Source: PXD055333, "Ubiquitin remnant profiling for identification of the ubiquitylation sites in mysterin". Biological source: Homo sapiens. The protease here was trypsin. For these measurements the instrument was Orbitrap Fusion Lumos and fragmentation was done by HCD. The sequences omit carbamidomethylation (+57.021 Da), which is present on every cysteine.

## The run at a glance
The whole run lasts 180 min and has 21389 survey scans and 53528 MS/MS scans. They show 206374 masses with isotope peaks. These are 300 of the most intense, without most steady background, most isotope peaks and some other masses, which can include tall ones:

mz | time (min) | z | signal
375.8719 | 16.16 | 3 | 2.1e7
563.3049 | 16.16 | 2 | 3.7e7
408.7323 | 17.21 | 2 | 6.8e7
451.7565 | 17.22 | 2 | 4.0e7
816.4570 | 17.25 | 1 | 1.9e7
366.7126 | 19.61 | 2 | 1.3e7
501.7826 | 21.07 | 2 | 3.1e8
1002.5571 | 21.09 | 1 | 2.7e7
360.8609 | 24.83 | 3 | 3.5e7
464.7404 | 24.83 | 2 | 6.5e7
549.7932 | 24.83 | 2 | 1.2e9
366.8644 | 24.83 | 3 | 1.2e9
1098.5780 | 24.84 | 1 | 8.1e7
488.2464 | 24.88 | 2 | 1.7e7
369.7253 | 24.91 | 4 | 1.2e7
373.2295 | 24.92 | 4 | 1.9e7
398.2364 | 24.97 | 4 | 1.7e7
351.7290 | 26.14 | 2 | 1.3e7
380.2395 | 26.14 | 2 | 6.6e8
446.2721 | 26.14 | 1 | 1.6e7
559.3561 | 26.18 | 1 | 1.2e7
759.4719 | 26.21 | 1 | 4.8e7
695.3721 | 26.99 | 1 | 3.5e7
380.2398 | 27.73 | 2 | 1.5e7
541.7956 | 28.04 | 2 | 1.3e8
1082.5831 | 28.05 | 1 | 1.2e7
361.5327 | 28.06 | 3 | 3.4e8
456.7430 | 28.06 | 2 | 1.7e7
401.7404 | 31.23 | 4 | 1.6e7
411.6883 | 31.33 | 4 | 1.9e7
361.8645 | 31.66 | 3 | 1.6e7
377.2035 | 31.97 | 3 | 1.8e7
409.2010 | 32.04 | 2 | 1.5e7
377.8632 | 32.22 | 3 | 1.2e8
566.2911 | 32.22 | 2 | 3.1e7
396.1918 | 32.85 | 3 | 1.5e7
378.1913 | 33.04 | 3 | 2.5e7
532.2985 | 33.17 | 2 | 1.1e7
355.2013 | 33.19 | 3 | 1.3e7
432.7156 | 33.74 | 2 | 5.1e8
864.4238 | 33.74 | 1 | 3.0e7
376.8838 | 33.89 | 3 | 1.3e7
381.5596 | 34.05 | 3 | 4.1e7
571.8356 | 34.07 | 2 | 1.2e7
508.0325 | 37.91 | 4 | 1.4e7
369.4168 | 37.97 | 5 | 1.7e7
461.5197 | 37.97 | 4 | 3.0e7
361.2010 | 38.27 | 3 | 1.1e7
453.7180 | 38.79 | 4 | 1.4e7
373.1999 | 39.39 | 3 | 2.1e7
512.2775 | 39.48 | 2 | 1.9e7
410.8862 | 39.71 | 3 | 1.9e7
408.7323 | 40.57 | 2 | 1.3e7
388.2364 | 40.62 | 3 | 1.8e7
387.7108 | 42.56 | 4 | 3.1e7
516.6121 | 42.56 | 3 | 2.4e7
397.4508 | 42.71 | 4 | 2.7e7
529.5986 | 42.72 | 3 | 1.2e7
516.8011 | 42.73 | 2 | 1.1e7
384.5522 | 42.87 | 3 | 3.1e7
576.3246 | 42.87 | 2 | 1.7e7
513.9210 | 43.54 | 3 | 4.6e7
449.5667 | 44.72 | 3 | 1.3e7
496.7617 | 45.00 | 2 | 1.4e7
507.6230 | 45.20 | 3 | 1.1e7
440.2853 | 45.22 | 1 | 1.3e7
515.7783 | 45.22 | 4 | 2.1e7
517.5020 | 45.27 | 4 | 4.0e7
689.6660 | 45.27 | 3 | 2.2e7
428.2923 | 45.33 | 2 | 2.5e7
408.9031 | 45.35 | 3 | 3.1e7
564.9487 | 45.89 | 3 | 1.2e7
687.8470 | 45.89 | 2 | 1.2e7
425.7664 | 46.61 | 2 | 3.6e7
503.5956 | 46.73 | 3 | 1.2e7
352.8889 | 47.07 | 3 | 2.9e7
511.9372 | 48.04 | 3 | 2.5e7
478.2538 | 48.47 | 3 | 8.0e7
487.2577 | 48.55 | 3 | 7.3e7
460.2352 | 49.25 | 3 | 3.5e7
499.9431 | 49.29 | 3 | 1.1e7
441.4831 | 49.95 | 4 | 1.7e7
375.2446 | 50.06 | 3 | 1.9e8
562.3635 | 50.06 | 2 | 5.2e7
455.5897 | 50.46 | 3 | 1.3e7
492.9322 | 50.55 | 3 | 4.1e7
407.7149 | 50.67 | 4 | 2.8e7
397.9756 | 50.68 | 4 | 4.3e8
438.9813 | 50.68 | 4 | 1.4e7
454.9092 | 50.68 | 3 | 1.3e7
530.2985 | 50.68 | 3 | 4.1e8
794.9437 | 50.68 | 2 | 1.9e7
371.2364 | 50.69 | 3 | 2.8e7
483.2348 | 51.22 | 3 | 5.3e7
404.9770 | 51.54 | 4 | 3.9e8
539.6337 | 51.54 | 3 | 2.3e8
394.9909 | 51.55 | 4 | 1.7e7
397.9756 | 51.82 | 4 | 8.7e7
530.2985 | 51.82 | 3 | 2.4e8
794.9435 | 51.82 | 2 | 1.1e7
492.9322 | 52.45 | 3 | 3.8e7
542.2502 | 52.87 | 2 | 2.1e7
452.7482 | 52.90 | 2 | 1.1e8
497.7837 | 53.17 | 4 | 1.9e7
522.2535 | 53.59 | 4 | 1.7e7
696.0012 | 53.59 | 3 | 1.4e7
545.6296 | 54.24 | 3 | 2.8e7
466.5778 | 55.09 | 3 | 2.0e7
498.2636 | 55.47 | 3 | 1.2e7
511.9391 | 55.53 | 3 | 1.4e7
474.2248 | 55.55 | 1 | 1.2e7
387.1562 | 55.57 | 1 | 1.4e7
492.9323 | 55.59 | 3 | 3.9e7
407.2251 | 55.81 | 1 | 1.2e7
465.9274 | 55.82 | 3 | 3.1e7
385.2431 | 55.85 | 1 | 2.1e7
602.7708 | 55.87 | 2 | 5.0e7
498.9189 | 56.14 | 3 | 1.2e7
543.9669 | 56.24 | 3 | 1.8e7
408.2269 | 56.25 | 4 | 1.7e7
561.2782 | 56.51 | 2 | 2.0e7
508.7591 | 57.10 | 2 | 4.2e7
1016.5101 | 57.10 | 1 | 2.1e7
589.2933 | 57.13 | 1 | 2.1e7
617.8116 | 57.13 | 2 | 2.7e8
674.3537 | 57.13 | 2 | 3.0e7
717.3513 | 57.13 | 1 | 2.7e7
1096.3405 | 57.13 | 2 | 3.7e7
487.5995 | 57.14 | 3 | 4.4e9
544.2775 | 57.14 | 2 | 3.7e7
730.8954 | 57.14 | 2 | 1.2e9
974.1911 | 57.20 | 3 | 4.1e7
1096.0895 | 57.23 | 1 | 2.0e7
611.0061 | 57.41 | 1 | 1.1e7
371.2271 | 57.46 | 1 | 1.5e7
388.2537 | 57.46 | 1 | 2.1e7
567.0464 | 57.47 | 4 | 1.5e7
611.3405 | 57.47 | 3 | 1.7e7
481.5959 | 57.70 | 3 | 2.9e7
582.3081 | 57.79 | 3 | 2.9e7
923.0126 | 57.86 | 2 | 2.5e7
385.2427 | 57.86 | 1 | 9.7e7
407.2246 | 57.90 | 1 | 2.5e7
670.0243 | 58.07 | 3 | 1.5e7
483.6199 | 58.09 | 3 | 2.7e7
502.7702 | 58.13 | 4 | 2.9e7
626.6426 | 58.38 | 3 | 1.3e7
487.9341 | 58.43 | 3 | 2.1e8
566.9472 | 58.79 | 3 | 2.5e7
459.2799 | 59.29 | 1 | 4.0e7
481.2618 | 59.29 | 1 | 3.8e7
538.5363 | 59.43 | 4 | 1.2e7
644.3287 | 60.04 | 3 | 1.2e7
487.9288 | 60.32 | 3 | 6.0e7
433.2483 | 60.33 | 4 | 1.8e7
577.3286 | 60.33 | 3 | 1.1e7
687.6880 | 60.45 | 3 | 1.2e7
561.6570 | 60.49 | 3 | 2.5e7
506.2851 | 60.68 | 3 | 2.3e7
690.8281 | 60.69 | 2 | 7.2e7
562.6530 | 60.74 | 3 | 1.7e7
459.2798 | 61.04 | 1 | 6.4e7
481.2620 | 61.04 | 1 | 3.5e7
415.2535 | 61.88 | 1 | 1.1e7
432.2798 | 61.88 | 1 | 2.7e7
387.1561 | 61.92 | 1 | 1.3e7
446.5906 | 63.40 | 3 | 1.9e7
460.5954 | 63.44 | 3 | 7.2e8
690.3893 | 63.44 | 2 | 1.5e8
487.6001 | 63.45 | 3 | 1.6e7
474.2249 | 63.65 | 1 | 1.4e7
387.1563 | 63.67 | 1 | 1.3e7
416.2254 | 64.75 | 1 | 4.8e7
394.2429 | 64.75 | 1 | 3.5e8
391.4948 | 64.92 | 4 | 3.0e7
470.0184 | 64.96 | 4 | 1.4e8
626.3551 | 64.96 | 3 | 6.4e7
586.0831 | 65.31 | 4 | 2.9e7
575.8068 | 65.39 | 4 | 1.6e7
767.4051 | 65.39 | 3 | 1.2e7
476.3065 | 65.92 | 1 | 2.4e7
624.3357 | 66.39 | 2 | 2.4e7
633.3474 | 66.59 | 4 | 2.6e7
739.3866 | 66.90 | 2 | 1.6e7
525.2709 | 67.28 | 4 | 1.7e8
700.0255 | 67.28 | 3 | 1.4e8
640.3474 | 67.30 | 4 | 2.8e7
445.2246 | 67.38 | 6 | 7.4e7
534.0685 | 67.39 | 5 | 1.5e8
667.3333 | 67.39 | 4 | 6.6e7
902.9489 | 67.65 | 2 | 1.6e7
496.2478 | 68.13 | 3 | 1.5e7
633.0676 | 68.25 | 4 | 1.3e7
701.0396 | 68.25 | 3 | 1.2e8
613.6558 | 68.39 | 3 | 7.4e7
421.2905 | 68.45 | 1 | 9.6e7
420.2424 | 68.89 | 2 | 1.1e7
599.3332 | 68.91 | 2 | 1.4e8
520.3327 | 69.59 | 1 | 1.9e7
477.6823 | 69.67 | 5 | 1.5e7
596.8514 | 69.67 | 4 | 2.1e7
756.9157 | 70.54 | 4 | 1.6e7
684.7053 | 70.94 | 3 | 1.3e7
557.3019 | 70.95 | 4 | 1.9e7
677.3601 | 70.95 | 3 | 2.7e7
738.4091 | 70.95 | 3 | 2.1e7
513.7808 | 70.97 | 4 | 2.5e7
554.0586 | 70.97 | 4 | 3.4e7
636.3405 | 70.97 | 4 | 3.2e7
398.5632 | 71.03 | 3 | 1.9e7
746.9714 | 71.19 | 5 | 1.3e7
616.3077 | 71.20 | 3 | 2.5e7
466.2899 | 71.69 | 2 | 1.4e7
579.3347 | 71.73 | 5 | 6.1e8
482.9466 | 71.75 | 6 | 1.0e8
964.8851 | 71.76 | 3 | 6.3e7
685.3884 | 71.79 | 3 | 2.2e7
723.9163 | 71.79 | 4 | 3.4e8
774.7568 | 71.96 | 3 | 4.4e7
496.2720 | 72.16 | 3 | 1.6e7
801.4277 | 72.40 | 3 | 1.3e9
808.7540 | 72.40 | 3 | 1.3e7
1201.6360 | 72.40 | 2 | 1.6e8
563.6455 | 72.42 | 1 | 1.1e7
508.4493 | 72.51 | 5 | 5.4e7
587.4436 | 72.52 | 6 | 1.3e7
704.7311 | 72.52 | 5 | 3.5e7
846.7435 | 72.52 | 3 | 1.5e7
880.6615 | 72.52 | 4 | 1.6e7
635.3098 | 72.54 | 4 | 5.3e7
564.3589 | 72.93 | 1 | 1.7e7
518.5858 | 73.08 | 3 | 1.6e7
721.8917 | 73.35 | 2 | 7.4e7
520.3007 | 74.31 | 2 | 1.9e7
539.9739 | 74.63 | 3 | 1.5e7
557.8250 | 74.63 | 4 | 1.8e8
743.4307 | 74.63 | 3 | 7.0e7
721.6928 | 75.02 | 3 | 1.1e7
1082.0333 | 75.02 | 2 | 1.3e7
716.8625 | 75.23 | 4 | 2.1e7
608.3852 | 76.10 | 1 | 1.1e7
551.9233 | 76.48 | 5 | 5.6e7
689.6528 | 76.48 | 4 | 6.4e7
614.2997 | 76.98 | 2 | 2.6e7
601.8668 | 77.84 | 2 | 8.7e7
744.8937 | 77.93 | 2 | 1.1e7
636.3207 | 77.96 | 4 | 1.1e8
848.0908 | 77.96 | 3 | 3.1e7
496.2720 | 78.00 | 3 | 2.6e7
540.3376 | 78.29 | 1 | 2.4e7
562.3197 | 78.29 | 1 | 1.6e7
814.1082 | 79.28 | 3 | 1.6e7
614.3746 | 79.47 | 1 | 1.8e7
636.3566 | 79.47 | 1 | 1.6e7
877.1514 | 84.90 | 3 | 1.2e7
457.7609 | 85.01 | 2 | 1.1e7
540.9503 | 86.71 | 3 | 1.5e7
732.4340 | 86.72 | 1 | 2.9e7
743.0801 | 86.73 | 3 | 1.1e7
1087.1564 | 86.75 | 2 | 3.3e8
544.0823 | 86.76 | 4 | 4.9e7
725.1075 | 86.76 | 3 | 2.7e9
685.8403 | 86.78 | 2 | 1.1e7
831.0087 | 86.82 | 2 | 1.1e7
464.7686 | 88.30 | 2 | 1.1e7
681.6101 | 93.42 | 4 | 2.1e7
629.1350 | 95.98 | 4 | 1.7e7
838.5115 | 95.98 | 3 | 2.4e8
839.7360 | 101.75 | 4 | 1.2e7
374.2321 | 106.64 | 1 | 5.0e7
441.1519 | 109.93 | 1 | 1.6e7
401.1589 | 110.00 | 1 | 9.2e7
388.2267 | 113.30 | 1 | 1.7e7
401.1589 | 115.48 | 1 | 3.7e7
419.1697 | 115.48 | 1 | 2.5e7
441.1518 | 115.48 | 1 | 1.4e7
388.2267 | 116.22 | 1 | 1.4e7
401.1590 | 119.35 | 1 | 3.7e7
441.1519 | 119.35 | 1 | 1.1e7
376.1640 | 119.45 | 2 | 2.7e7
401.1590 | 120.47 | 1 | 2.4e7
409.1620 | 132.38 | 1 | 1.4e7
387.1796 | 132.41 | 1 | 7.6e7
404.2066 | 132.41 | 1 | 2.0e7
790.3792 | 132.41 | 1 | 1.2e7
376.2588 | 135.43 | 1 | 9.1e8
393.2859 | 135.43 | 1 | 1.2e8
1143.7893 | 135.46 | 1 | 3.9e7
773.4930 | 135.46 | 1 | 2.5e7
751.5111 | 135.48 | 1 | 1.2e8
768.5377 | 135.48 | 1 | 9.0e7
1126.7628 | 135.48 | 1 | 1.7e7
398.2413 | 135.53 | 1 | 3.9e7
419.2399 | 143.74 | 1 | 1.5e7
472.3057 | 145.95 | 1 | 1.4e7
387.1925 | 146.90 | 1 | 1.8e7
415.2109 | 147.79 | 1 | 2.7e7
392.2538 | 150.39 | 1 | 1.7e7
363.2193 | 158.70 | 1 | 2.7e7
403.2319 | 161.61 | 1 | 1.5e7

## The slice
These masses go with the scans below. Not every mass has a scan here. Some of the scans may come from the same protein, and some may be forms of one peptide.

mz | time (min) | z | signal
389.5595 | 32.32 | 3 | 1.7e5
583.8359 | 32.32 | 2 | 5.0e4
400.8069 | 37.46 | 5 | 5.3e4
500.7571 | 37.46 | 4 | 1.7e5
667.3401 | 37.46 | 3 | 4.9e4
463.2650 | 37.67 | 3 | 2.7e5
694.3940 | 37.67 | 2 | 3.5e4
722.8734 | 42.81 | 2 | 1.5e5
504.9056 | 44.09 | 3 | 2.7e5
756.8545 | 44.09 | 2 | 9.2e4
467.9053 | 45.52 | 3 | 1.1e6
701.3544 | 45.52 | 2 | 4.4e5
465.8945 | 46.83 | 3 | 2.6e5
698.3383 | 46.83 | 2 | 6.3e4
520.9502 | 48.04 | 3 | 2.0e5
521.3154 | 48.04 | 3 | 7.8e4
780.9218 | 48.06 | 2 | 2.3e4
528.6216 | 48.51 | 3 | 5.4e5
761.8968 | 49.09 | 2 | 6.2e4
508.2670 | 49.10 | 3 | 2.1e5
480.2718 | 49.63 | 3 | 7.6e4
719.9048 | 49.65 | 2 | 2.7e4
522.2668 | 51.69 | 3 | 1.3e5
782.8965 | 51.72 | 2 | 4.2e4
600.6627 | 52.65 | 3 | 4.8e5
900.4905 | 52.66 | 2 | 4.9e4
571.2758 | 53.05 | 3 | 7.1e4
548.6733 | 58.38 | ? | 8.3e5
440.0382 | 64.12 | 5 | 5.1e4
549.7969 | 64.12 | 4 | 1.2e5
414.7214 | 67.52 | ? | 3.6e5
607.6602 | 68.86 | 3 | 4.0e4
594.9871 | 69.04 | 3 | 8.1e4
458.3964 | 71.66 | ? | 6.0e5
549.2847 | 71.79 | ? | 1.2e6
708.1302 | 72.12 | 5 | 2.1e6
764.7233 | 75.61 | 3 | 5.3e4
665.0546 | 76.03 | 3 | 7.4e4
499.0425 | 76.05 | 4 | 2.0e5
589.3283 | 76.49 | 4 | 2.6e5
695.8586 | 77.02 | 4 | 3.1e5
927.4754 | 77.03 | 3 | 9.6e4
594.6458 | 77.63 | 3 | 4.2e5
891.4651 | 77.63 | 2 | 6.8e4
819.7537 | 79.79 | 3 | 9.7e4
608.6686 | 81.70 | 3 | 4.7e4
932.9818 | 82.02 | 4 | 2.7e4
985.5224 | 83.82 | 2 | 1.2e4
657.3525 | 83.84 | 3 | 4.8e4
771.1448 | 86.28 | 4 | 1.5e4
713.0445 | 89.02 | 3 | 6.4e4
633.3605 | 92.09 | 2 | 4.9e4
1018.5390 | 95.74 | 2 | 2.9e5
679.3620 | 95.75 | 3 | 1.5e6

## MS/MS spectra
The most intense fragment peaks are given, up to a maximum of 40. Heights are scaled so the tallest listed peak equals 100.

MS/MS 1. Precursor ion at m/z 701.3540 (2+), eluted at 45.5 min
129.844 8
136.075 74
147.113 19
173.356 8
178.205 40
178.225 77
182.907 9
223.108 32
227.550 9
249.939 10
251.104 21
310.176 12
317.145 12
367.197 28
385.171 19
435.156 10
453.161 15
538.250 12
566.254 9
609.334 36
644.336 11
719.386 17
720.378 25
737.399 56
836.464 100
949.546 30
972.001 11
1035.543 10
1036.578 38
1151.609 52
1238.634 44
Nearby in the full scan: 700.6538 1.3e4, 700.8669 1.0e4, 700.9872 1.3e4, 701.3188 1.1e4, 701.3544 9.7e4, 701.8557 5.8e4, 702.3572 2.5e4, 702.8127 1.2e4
Match: YSDSLVQK(gg)GYK
Confidence: confident
Protein: DNA mismatch repair protein Msh6 (MSH6, P52701)
Matched peaks: 136.075 is immonium Y; 147.113 is y1; 223.108 is a2; 251.104 is b2; 310.176 is y2; 367.197 is y3; 435.156 is b4-H2O; 453.161 is b4; 538.250 is b9-NH3²⁺; 566.254 is b5; 609.334 is y4; 720.378 is y5-NH3; 737.399 is y5; 836.464 is y6; 949.546 is y7; 1036.578 is y8; 1151.609 is y9; 1238.634 is y10

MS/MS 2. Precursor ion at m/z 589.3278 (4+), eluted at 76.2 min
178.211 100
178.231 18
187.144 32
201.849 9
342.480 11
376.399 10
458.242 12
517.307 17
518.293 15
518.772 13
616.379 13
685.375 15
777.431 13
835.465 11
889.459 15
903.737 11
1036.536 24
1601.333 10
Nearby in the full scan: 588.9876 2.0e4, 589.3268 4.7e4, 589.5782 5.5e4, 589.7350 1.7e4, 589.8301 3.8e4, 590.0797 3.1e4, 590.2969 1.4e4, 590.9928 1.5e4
Match: TLVAHYPPVQVLFEK(gg)GNLSK
Confidence: tentative
Protein: DNA mismatch repair protein Msh6 (MSH6, P52701), if the peptide is right
Matched peaks: 187.144 is a2; 518.293 is y5; 518.772 is y8²⁺; 685.375 is b6; 835.465 is y14²⁺; 889.459 is y7; 1036.536 is y8

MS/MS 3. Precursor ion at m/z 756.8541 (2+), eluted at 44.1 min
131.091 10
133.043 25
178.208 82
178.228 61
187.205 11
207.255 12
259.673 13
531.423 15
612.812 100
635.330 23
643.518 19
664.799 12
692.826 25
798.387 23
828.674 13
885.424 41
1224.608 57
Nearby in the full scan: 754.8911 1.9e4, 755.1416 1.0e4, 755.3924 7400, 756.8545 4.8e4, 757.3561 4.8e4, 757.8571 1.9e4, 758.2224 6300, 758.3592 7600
Match: GACPK(gg)SYGFNAAR
Confidence: fairly confident
Protein: DNA mismatch repair protein Msh6 (MSH6, P52701)
Matched peaks: 133.043 is immonium C(cam); 612.812 is y10²⁺; 635.330 is y6; 692.826 is y11²⁺; 798.387 is y7; 885.424 is y8; 1224.608 is y10

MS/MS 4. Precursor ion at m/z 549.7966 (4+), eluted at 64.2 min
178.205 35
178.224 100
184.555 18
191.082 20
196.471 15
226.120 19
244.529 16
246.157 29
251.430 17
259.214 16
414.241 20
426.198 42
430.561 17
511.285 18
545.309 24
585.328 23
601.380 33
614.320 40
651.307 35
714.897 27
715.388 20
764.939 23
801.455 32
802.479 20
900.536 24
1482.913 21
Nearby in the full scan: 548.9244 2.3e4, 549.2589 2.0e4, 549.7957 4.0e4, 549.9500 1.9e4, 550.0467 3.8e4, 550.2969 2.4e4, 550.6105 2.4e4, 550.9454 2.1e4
Match: EDKAPQVDVDKAVAELK(gg)AR
Confidence: fairly confident
Protein: Glycine--tRNA ligase (GARS1, P41250)
Matched peaks: 246.157 is y2; 426.198 is b4-H2O; 601.380 is y4; 651.307 is b6-H2O; 714.897 is y12²⁺; 801.455 is y6; 900.536 is y7

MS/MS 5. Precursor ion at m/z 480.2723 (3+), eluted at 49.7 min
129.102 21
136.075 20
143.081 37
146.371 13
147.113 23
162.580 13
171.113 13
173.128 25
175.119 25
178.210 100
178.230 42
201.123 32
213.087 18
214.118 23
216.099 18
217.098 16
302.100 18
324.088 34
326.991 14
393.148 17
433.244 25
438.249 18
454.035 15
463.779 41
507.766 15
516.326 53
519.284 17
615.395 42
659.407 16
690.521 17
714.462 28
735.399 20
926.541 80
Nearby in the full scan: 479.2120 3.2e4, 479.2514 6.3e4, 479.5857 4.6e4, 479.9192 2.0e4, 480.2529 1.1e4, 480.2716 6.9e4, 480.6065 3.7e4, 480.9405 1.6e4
Match: AAAAVEPDVVVK(gg)R
Confidence: confident
Protein: Selenoprotein S (SELENOS, Q9BQE4)
Matched peaks: 143.081 is b2; 175.119 is y1; 214.118 is b3; 463.779 is y7²⁺; 516.326 is y3; 519.284 is y8-H2O²⁺; 615.395 is y4; 714.462 is y5; 926.541 is y7

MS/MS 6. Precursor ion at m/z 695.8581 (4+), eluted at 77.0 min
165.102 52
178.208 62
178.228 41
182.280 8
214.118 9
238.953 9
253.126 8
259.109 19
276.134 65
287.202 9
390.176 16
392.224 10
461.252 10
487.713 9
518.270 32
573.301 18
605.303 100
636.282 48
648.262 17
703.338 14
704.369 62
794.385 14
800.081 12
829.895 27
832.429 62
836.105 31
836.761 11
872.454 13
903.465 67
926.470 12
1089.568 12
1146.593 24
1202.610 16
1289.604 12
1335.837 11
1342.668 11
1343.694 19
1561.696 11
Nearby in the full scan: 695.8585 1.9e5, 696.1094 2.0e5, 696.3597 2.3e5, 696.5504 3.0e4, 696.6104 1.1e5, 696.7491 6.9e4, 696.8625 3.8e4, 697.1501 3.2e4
Match: FQNVADLHLYLYSAK(gg)AQVSGQSAR
Confidence: fairly confident
Protein: Glycine--tRNA ligase (GARS1, P41250)
Matched peaks: 214.118 is int. NV; 259.109 is b2-NH3; 276.134 is b2; 390.176 is b3; 461.252 is y4; 518.270 is y5; 573.301 is y10²⁺; 605.303 is y6; 704.369 is y7; 832.429 is y8; 903.465 is y9; 1146.593 is y20²⁺

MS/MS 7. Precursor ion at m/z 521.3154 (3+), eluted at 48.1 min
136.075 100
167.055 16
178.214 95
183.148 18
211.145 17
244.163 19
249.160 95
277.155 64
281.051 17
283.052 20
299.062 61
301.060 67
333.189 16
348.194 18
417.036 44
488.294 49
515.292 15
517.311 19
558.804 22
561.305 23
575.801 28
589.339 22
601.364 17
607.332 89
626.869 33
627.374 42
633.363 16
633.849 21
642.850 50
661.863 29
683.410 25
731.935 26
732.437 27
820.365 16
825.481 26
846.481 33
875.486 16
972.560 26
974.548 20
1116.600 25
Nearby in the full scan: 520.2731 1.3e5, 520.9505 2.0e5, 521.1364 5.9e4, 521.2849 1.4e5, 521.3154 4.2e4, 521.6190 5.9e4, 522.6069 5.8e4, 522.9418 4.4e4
Match: VPLVAEKPLKEPK(gg)
Confidence: tentative
Next best: VPLVAEKPLK(gg)EPK (doubtful)
The fragments leave the site open.
Protein: Glycine--tRNA ligase (GARS1, P41250)
Matched peaks (top candidate): 488.294 is y12³⁺; 626.869 is y10²⁺; 627.374 is y10²⁺ iso1; 683.410 is y11²⁺; 731.935 is y12²⁺; 732.437 is y12²⁺ iso1; 825.481 is y6

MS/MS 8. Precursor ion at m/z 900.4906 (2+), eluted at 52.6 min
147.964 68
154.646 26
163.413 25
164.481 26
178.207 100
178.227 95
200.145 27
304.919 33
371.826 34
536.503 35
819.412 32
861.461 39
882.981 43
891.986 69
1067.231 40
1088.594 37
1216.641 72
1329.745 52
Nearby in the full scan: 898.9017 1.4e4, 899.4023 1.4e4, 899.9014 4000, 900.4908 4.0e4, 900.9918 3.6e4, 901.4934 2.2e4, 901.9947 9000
Match: QVATALQNLQTK(gg)TNR
Confidence: fairly confident
Protein: Vinculin (VCL, P18206)
Matched peaks: 861.461 is y6; 891.986 is precursor-NH3²⁺; 1088.594 is y8; 1216.641 is y9; 1329.745 is y10

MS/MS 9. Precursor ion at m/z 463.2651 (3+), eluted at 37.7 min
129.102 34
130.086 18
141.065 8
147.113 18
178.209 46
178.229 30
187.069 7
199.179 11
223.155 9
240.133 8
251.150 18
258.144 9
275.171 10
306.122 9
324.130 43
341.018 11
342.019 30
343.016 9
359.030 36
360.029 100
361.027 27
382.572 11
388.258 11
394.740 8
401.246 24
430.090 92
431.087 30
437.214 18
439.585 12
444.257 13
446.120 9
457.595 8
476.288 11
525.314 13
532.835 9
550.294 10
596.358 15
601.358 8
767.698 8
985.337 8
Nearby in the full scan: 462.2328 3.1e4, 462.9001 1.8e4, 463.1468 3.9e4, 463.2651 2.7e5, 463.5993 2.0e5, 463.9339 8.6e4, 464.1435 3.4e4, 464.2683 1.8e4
Match: ADHLLK(gg)AHLQK
Confidence: confident
Protein: Glycine--tRNA ligase (GARS1, P41250)
Matched peaks: 129.102 is y1-H2O; 130.086 is y1-NH3; 147.113 is y1; 187.069 is b2; 258.144 is y2-NH3; 275.171 is y2; 306.122 is b3-H2O; 324.130 is b3; 388.258 is y3; 401.246 is y9³⁺; 437.214 is b4; 439.585 is y10³⁺; 457.595 is precursor-NH3³⁺; 476.288 is y7²⁺; 525.314 is y4; 532.835 is y8²⁺; 550.294 is b5; 596.358 is y5; 601.358 is y9²⁺

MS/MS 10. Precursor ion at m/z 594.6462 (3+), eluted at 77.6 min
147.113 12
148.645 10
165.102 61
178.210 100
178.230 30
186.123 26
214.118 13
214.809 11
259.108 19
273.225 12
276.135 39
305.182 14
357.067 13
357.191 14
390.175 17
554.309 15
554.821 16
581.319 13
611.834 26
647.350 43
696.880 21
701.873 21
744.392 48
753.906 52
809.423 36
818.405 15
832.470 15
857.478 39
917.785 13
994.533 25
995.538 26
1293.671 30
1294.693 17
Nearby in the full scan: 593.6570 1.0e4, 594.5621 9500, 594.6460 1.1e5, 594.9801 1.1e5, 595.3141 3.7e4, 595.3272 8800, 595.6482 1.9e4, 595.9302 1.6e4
Compared with scan 6, the neutral mass is about 998.49 Da lighter. Shared peaks include that scan's b2 and b3. Moved by the same mass, divided by the ion's charge: scan 6's y20²⁺ to 647.350 (y11²⁺ here).
Match: FQNVADLHLYLYSAK
Confidence: confident
Protein: Glycine--tRNA ligase (GARS1, P41250)
Matched peaks: 147.113 is y1; 186.123 is int. NV-CO; 214.118 is int. NV; 259.108 is b2-NH3; 276.135 is b2; 305.182 is y3; 390.175 is b3; 554.309 is y9²⁺; 581.319 is y5; 611.834 is y10²⁺; 647.350 is y11²⁺; 696.880 is y12²⁺; 744.392 is y6; 753.906 is y13²⁺; 809.423 is y14-NH3²⁺; 818.405 is b14²⁺; 857.478 is y7; 994.533 is y8; 995.538 is y8 iso1; 1293.671 is y11

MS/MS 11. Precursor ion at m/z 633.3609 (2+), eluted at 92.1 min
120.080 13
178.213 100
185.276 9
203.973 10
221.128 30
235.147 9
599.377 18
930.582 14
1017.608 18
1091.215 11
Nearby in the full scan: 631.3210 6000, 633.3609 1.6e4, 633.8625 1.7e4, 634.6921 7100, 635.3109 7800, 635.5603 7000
Match: TFSFAIPLIEK
Confidence: fairly confident
Protein: Nucleolar RNA helicase 2 (DDX21, Q9NR30)
Matched peaks: 120.080 is immonium F; 221.128 is a2; 599.377 is y5; 930.582 is y8; 1017.608 is y9

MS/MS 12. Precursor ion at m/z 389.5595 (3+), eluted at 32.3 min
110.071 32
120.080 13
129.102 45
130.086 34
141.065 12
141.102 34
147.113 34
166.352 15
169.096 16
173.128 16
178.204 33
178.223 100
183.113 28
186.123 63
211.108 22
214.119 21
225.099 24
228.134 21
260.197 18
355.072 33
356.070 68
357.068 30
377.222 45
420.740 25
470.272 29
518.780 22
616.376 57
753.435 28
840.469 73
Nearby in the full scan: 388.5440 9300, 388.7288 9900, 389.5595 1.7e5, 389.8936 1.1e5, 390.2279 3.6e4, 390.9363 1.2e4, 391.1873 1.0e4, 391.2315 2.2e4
Match: LNVSHNK(gg)LK
Confidence: confident
Protein: Leucine-rich repeat-containing protein 40 (LRRC40, Q9H9A6)
Matched peaks: 110.071 is immonium H; 129.102 is y1-H2O; 130.086 is y1-NH3; 147.113 is y1; 186.123 is int. NV-CO; 211.108 is b2-NH3; 214.119 is int. NV; 225.099 is int. SH; 228.134 is b2; 260.197 is y2; 377.222 is y5²⁺; 420.740 is y6²⁺; 470.272 is y7²⁺; 518.780 is y8-NH3²⁺; 616.376 is y4; 753.435 is y5; 840.469 is y6

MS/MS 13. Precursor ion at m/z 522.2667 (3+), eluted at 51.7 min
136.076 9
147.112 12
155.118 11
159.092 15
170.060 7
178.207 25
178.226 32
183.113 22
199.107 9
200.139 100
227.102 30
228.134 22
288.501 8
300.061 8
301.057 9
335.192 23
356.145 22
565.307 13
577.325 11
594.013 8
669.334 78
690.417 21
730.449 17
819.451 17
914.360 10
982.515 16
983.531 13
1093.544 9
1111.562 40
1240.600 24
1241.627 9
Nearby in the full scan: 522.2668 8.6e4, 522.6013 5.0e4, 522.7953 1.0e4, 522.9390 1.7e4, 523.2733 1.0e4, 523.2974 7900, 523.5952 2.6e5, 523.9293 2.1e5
Match: NLPEEYELK(gg)STK
Confidence: confident
Protein: DNA mismatch repair protein Msh6 (MSH6, P52701)
Matched peaks: 136.076 is immonium Y; 147.112 is y1; 159.092 is y3-H2O²⁺; 199.107 is int. PE-CO; 200.139 is a2; 227.102 is int. PE; 228.134 is b2; 335.192 is y3; 356.145 is int. PEE; 577.325 is y4; 669.334 is y10²⁺; 690.417 is y5; 819.451 is y6; 982.515 is y7; 1093.544 is y8-H2O; 1111.562 is y8; 1240.600 is y9

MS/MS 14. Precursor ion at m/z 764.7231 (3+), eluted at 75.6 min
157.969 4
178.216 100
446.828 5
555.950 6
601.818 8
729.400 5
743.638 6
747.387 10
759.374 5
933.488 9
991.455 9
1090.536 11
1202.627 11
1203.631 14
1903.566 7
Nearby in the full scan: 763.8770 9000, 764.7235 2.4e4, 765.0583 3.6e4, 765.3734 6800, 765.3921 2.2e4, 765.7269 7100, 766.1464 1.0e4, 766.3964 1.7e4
Match: GK(gg)LGVCFDVPTASVTEIQEK
Confidence: tentative
Protein: Nucleolar RNA helicase 2 (DDX21, Q9NR30), if the peptide is right
Matched peaks: 601.818 is y11²⁺; 747.387 is y6; 933.488 is y8; 1090.536 is b9; 1202.627 is y11; 1203.631 is y11 iso1

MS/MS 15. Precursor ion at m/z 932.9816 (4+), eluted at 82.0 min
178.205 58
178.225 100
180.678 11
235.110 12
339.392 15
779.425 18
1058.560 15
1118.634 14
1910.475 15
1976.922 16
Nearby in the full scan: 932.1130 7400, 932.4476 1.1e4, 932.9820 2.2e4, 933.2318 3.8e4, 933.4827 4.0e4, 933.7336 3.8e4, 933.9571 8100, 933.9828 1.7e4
Match: AYAPEQLQK(gg)QDNLTIDTQYYLAQQIHPVVAR
Confidence: tentative
Protein: DNA polymerase alpha catalytic subunit (POLA1, P09884), if the peptide is right
Matched peaks: 235.110 is b2; 779.425 is y13²⁺; 1058.560 is y18²⁺; 1118.634 is y10

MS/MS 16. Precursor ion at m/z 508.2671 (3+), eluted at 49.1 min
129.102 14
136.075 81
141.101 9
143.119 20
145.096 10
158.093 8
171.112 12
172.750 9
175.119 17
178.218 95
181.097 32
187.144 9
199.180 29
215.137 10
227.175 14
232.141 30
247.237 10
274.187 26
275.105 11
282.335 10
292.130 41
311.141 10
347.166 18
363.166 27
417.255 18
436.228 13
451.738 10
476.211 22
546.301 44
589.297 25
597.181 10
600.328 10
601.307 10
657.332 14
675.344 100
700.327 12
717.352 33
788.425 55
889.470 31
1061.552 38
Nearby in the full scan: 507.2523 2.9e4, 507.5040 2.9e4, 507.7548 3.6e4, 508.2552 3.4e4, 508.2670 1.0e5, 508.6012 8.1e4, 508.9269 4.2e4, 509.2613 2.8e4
Match: YQAVTATLEEK(gg)R
Confidence: confident
Protein: Large ribosomal subunit protein uL13 (RPL13A, P40429) (or a close relative)
Matched peaks: 136.075 is immonium Y; 143.119 is int. AV-CO; 158.093 is y1-NH3; 171.112 is int. AV; 175.119 is y1; 187.144 is int. TL-CO; 215.137 is int. TL; 275.105 is b2-NH3; 292.130 is b2; 363.166 is b3; 417.255 is y2; 436.228 is y6-H2O²⁺; 546.301 is y3; 657.332 is y4-H2O; 675.344 is y4; 717.352 is b7-H2O; 788.425 is y5; 889.470 is y6; 1061.552 is y8

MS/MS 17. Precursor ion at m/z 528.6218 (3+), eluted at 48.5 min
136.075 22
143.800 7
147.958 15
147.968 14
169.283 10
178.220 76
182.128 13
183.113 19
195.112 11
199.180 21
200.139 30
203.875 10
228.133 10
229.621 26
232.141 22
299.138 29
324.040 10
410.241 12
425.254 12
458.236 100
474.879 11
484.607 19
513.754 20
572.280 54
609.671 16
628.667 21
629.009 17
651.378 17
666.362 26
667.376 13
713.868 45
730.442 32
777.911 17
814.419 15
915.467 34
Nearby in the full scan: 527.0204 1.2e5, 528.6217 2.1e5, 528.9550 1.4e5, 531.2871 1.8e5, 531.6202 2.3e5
Match: QVISLQTK(gg)NPEGR
Confidence: confident
Protein: DNA mismatch repair protein Msh6 (MSH6, P52701)
Matched peaks: 200.139 is a2; 228.133 is b2; 229.621 is y4²⁺; 232.141 is y2; 410.241 is b4-H2O; 458.236 is y4; 513.754 is y8-NH3²⁺; 572.280 is y5; 651.378 is b6-H2O; 814.419 is y6; 915.467 is y7

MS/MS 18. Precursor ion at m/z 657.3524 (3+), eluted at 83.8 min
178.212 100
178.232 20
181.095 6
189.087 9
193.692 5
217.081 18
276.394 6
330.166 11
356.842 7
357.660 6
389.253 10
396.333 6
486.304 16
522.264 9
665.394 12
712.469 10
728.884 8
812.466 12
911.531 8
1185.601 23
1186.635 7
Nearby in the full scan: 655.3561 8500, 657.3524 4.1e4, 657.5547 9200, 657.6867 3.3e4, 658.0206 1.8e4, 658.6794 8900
Match: SELALSALGGCVFYLK(gg)K
Confidence: fairly confident
Protein: DNA mismatch repair protein Msh6 (MSH6, P52701)
Matched peaks: 189.087 is a2; 217.081 is b2; 330.166 is b3; 389.253 is y2; 665.394 is y4; 728.884 is y12²⁺; 812.466 is y5; 911.531 is y6; 1185.601 is y9

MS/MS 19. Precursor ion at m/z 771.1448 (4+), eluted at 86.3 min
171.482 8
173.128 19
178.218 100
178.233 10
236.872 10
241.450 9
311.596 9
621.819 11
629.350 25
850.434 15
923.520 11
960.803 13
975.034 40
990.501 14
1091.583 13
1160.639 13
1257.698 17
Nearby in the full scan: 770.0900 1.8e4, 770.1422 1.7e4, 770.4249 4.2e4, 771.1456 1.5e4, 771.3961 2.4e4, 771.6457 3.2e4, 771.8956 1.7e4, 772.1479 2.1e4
Match: GGDGPM(ox)CRPVILLPEDTPPFLELK(gg)GSR
Confidence: tentative
Protein: DNA mismatch repair protein Msh6 (MSH6, P52701), if the peptide is right
Matched peaks: 629.350 is y10²⁺; 850.434 is y14²⁺; 1160.639 is y9; 1257.698 is y10

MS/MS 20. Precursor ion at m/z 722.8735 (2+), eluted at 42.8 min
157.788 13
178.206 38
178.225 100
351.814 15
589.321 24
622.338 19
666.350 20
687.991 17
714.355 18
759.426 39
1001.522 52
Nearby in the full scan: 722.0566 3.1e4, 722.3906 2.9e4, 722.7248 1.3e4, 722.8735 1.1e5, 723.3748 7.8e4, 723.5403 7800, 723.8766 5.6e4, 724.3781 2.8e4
Match: NSK(gg)NQGIEEALK
Confidence: fairly confident
Protein: Vinculin (VCL, P18206)
Matched peaks: 589.321 is y5; 622.338 is y10²⁺; 714.355 is precursor-NH3²⁺; 759.426 is y7; 1001.522 is y9

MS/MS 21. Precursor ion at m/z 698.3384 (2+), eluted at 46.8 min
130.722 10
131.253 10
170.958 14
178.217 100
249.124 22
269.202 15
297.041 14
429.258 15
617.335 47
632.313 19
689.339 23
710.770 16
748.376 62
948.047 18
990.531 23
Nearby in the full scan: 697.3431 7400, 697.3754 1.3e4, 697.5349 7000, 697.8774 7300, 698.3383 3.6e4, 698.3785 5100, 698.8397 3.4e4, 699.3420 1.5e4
Match: EFEK(gg)MNQSLR
Confidence: fairly confident
Protein: DNA mismatch repair protein Msh6 (MSH6, P52701)
Matched peaks: 249.124 is a2; 617.335 is y5; 689.339 is precursor-H2O²⁺; 748.376 is y6; 990.531 is y7

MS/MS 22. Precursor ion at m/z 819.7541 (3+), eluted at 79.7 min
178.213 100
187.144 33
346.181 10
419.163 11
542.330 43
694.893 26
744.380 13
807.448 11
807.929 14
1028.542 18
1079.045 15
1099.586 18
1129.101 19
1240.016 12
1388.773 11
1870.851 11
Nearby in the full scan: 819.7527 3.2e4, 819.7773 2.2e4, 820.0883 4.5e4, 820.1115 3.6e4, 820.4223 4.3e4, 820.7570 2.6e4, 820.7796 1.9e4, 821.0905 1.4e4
Match: TISPMVMDAK(gg)AVAGNISDPGLQK
Confidence: tentative
Protein: Vinculin (VCL, P18206), if the peptide is right
Matched peaks: 187.144 is a2; 542.330 is y5; 744.380 is y7; 1028.542 is y10; 1099.586 is y11

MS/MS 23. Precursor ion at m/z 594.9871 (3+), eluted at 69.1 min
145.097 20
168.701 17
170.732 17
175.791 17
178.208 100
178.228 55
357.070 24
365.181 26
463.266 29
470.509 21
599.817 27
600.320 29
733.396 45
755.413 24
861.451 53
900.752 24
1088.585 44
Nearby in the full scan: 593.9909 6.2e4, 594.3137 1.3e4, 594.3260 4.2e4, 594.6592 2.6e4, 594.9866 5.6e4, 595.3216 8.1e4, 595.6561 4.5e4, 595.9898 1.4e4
Match: (pyro)-QVATALQNLQTK(gg)TNR
Confidence: tentative
Protein: Vinculin (VCL, P18206), if the peptide is right
Matched peaks: 365.181 is b4-H2O; 599.817 is y9-H2O²⁺; 600.320 is y9-NH3²⁺; 733.396 is y5; 861.451 is y6; 1088.585 is y8

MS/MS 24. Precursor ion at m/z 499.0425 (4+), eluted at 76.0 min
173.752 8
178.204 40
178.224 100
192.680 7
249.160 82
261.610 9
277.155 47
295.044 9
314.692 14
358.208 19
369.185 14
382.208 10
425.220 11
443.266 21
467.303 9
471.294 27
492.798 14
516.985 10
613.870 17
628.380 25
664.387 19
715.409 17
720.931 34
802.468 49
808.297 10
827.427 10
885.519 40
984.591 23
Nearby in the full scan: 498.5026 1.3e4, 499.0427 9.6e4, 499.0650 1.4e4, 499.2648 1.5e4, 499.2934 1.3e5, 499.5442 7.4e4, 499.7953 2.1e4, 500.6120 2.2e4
Match: IYLYLTK(gg)VGISPDKLR
Confidence: confident
Protein: Glycine--tRNA ligase (GARS1, P41250)
Matched peaks: 249.160 is a2; 277.155 is b2; 314.692 is y5²⁺; 358.208 is y6²⁺; 443.266 is y8²⁺; 492.798 is y9²⁺; 613.870 is y10²⁺; 628.380 is y5; 664.387 is y11²⁺; 715.409 is y6; 720.931 is y12²⁺; 802.468 is y13²⁺; 885.519 is y8; 984.591 is y9

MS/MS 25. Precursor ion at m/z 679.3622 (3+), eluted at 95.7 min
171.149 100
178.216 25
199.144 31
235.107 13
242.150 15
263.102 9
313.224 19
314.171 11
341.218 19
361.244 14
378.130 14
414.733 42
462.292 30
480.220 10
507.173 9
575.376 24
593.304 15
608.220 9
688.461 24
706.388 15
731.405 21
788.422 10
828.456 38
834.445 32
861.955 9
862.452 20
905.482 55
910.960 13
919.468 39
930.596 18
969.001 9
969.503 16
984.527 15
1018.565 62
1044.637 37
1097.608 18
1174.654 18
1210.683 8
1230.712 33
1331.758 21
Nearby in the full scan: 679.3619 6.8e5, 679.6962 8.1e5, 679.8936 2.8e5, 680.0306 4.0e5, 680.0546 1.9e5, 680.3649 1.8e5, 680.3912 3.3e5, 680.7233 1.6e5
Match: VVDFDETWNK(gg)LLTTIK
Confidence: confident
Protein: Cullin-2 (CUL2, Q13617)
Matched peaks: 171.149 is a2; 199.144 is b2; 235.107 is int. DF-CO; 263.102 is int. DF; 314.171 is b3; 361.244 is y3; 378.130 is int. DFD; 462.292 is y4; 507.173 is int. DFDE; 575.376 is y5; 688.461 is y6; 788.422 is y12²⁺; 861.955 is y13²⁺; 910.960 is y14-NH3²⁺; 919.468 is y14²⁺; 930.596 is y7; 969.001 is y15²⁺; 969.503 is y15²⁺ iso1; 1044.637 is y8; 1230.712 is y9; 1331.758 is y10
Probably mixed in: SLAIHLWYLLPPTASISR, charge 3, m/z 680.06; its peaks: 731.405 is y7; 828.456 is y8; 984.527 is b8; 1097.608 is b9

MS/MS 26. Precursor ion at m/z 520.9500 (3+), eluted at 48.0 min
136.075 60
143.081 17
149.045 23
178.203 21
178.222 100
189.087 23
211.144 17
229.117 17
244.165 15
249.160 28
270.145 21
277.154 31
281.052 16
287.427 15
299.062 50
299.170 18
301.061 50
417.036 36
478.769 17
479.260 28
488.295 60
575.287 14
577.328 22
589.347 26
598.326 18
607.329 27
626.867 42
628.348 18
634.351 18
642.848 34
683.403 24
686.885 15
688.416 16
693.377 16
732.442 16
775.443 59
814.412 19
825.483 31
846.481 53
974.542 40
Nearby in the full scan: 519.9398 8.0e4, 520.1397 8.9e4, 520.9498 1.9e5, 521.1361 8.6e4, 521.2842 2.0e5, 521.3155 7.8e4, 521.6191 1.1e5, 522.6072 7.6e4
Match: STVEGIQASVK(gg)TAR
Confidence: fairly confident
Protein: Vinculin (VCL, P18206)
Matched peaks: 189.087 is b2; 270.145 is b3-H2O; 478.769 is y8-H2O²⁺; 479.260 is y8-NH3²⁺; 589.347 is y4; 628.348 is y11-H2O²⁺; 686.885 is y12²⁺; 688.416 is y5; 775.443 is y6; 846.481 is y7; 974.542 is y8

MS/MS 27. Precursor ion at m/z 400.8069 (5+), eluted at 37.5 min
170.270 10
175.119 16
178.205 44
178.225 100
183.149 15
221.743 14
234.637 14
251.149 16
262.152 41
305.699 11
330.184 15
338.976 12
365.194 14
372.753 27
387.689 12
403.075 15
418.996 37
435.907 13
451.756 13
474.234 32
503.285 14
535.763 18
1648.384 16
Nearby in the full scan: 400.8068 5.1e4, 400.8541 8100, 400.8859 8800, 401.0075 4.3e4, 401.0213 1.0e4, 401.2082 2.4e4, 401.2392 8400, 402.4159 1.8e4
Match: IHNVGSPLK(gg)SQNHPDSR
Confidence: fairly confident
Protein: DNA mismatch repair protein Msh6 (MSH6, P52701)
Matched peaks: 175.119 is y1; 251.149 is b2; 262.152 is y2; 365.194 is b3; 474.234 is y4

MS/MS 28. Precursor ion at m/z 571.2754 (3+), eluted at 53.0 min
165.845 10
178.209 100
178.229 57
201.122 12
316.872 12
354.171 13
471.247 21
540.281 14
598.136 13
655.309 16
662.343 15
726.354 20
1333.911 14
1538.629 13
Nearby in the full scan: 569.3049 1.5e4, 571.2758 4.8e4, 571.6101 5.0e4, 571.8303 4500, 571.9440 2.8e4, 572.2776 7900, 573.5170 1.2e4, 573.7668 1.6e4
Match: TSGHVDK(gg)FADFM(ox)VK
Confidence: tentative
Protein: Glycine--tRNA ligase (GARS1, P41250), if the peptide is right
Matched peaks: 540.281 is y4; 655.309 is y5; 726.354 is y6

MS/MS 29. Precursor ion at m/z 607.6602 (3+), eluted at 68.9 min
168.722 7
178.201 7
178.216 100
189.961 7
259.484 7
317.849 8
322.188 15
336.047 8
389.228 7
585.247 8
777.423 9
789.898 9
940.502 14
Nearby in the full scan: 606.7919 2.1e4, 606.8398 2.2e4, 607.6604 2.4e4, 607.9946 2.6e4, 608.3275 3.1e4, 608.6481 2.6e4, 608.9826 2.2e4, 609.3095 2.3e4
Match: K(gg)NPDAKIYQVLDFR
Confidence: doubtful
Next best: KNPDAK(gg)IYQVLDFR (doubtful)
The fragments leave the site open.
Protein: General transcription factor 3C polypeptide 5 (GTF3C5, Q9Y5Q8), if the peptide is right
Matched peaks (top candidate): 322.188 is y2; 777.423 is y6; 940.502 is y7

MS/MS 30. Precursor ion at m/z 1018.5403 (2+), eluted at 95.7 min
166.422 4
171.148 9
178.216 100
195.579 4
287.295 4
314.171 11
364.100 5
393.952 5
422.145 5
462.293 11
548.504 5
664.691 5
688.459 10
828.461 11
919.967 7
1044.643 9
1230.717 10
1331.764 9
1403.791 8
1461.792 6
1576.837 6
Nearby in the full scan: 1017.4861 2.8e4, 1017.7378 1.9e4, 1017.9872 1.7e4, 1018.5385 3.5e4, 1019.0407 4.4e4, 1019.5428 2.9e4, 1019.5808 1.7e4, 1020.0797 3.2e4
The same neutral mass as scan 25, in a different charge state and at about the same time. Shared peaks include scan 25's b3, y4, y6, y8, y9 and y10.
Match: VVDFDETWNK(gg)LLTTIK
Confidence: fairly confident
Protein: Cullin-2 (CUL2, Q13617)
Matched peaks: 171.148 is a2; 314.171 is b3; 462.293 is y4; 688.459 is y6; 1044.643 is y8; 1230.717 is y9; 1331.764 is y10

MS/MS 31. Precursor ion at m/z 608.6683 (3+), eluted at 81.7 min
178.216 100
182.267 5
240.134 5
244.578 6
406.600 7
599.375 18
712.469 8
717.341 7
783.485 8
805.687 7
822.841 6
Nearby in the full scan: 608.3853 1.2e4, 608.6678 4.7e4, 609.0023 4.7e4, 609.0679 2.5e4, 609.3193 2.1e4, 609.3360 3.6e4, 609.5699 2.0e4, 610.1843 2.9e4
Match: TGTGK(gg)TFSFAIPLIEK
Confidence: tentative
Protein: Nucleolar RNA helicase 2 (DDX21, Q9NR30), if the peptide is right
Matched peaks: 599.375 is y5; 712.469 is y6; 783.485 is y7

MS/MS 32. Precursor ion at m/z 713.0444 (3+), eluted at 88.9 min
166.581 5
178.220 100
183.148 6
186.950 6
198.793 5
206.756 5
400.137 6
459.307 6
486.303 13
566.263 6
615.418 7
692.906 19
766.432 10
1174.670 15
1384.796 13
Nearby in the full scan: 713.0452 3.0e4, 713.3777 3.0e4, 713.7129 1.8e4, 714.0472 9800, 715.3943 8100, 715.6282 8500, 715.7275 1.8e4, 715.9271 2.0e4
Match: EGAFSNFPISEETIK(gg)LLK
Confidence: tentative
Protein: Nucleolar RNA helicase 2 (DDX21, Q9NR30) (or a close relative), if the peptide is right
Matched peaks: 615.418 is y4; 692.906 is y11²⁺; 766.432 is y12²⁺; 1174.670 is y9; 1384.796 is y11

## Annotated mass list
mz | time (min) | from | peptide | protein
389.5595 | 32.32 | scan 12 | LNVSHNK(gg)LK | LRRC40
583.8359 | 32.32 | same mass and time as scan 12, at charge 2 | LNVSHNK(gg)LK | LRRC40
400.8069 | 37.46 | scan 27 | IHNVGSPLK(gg)SQNHPDSR | MSH6
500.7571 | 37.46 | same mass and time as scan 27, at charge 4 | IHNVGSPLK(gg)SQNHPDSR | MSH6
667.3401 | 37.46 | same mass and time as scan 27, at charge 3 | IHNVGSPLK(gg)SQNHPDSR | MSH6
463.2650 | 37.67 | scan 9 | ADHLLK(gg)AHLQK | GARS1
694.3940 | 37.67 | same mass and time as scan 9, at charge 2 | ADHLLK(gg)AHLQK | GARS1
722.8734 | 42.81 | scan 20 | NSK(gg)NQGIEEALK | VCL
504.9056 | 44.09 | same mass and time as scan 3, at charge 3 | GACPK(gg)SYGFNAAR | MSH6
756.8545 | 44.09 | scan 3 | GACPK(gg)SYGFNAAR | MSH6
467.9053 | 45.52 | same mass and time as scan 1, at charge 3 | YSDSLVQK(gg)GYK | MSH6
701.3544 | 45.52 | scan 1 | YSDSLVQK(gg)GYK | MSH6
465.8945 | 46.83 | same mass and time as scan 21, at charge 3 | EFEK(gg)MNQSLR | MSH6
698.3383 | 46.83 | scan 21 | EFEK(gg)MNQSLR | MSH6
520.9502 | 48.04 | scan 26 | STVEGIQASVK(gg)TAR | VCL
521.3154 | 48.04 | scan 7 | VPLVAEKPLKEPK(gg) (site uncertain) | GARS1
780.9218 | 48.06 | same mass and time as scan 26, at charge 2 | STVEGIQASVK(gg)TAR | VCL
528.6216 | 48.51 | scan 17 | QVISLQTK(gg)NPEGR | MSH6
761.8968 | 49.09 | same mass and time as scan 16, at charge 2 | YQAVTATLEEK(gg)R | RPL13A (or a close relative)
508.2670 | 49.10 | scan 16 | YQAVTATLEEK(gg)R | RPL13A (or a close relative)
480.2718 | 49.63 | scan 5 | AAAAVEPDVVVK(gg)R | SELENOS
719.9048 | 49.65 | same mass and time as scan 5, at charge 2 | AAAAVEPDVVVK(gg)R | SELENOS
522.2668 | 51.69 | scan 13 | NLPEEYELK(gg)STK | MSH6
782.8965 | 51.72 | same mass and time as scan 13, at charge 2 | NLPEEYELK(gg)STK | MSH6
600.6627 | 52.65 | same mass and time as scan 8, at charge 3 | QVATALQNLQTK(gg)TNR | VCL
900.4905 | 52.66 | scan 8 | QVATALQNLQTK(gg)TNR | VCL
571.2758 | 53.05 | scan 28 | TSGHVDK(gg)FADFM(ox)VK (uncertain) | GARS1, if the peptide is right
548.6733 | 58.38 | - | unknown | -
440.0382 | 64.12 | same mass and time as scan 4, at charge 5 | EDKAPQVDVDKAVAELK(gg)AR | GARS1
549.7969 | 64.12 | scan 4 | EDKAPQVDVDKAVAELK(gg)AR | GARS1
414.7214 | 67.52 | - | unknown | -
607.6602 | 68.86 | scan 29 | K(gg)NPDAKIYQVLDFR (only a guess) | GTF3C5, if the peptide is right
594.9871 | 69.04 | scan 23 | (pyro)-QVATALQNLQTK(gg)TNR (uncertain) | VCL, if the peptide is right
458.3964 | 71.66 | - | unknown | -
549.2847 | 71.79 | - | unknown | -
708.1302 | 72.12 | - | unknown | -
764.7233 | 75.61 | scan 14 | GK(gg)LGVCFDVPTASVTEIQEK (uncertain) | DDX21, if the peptide is right
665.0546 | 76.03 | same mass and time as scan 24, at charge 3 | IYLYLTK(gg)VGISPDKLR | GARS1
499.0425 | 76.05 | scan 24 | IYLYLTK(gg)VGISPDKLR | GARS1
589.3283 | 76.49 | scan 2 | TLVAHYPPVQVLFEK(gg)GNLSK (uncertain) | MSH6, if the peptide is right
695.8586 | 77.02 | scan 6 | FQNVADLHLYLYSAK(gg)AQVSGQSAR | GARS1
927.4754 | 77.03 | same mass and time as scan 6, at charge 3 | FQNVADLHLYLYSAK(gg)AQVSGQSAR | GARS1
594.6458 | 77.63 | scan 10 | FQNVADLHLYLYSAK | GARS1
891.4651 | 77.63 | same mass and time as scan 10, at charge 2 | FQNVADLHLYLYSAK | GARS1
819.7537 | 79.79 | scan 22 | TISPMVMDAK(gg)AVAGNISDPGLQK (uncertain) | VCL, if the peptide is right
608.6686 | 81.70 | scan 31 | TGTGK(gg)TFSFAIPLIEK (uncertain) | DDX21, if the peptide is right
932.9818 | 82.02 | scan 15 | AYAPEQLQK(gg)QDNLTIDTQYYLAQQIHPVVAR (uncertain) | POLA1, if the peptide is right
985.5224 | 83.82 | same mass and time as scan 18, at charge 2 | SELALSALGGCVFYLK(gg)K | MSH6
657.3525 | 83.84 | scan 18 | SELALSALGGCVFYLK(gg)K | MSH6
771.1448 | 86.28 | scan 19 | GGDGPM(ox)CRPVILLPEDTPPFLELK(gg)GSR (uncertain) | MSH6, if the peptide is right
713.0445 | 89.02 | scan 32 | EGAFSNFPISEETIK(gg)LLK (uncertain) | DDX21 (or a close relative), if the peptide is right
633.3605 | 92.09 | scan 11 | TFSFAIPLIEK | DDX21
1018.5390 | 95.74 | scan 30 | VVDFDETWNK(gg)LLTTIK | CUL2
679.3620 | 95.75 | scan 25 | VVDFDETWNK(gg)LLTTIK | CUL2

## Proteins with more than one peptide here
- Scans 1, 3, 13, 17, 18, 21 and 27: 7 peptides of DNA mismatch repair protein Msh6 (MSH6, P52701). These scans cover residues 469-479, 677-693, 825-841, 889-901, 989-1000, 1292-1304 and 1322-1331 of its 1360 residues. Scans 2 and 19 may belong here too.
- Scans 4, 6, 7, 9, 10 and 24: 6 peptides of Glycine--tRNA ligase (GARS1, P41250). These scans cover residues 83-101, 214-224, 365-388, 413-428 and 478-490 of its 739 residues. Scan 28 may belong here too.
- Scans 8, 20 and 26: 3 peptides of Vinculin (VCL, P18206). These scans cover residues 217-228, 465-479 and 656-669 of its 1134 residues. Scans 22 and 23 may belong here too.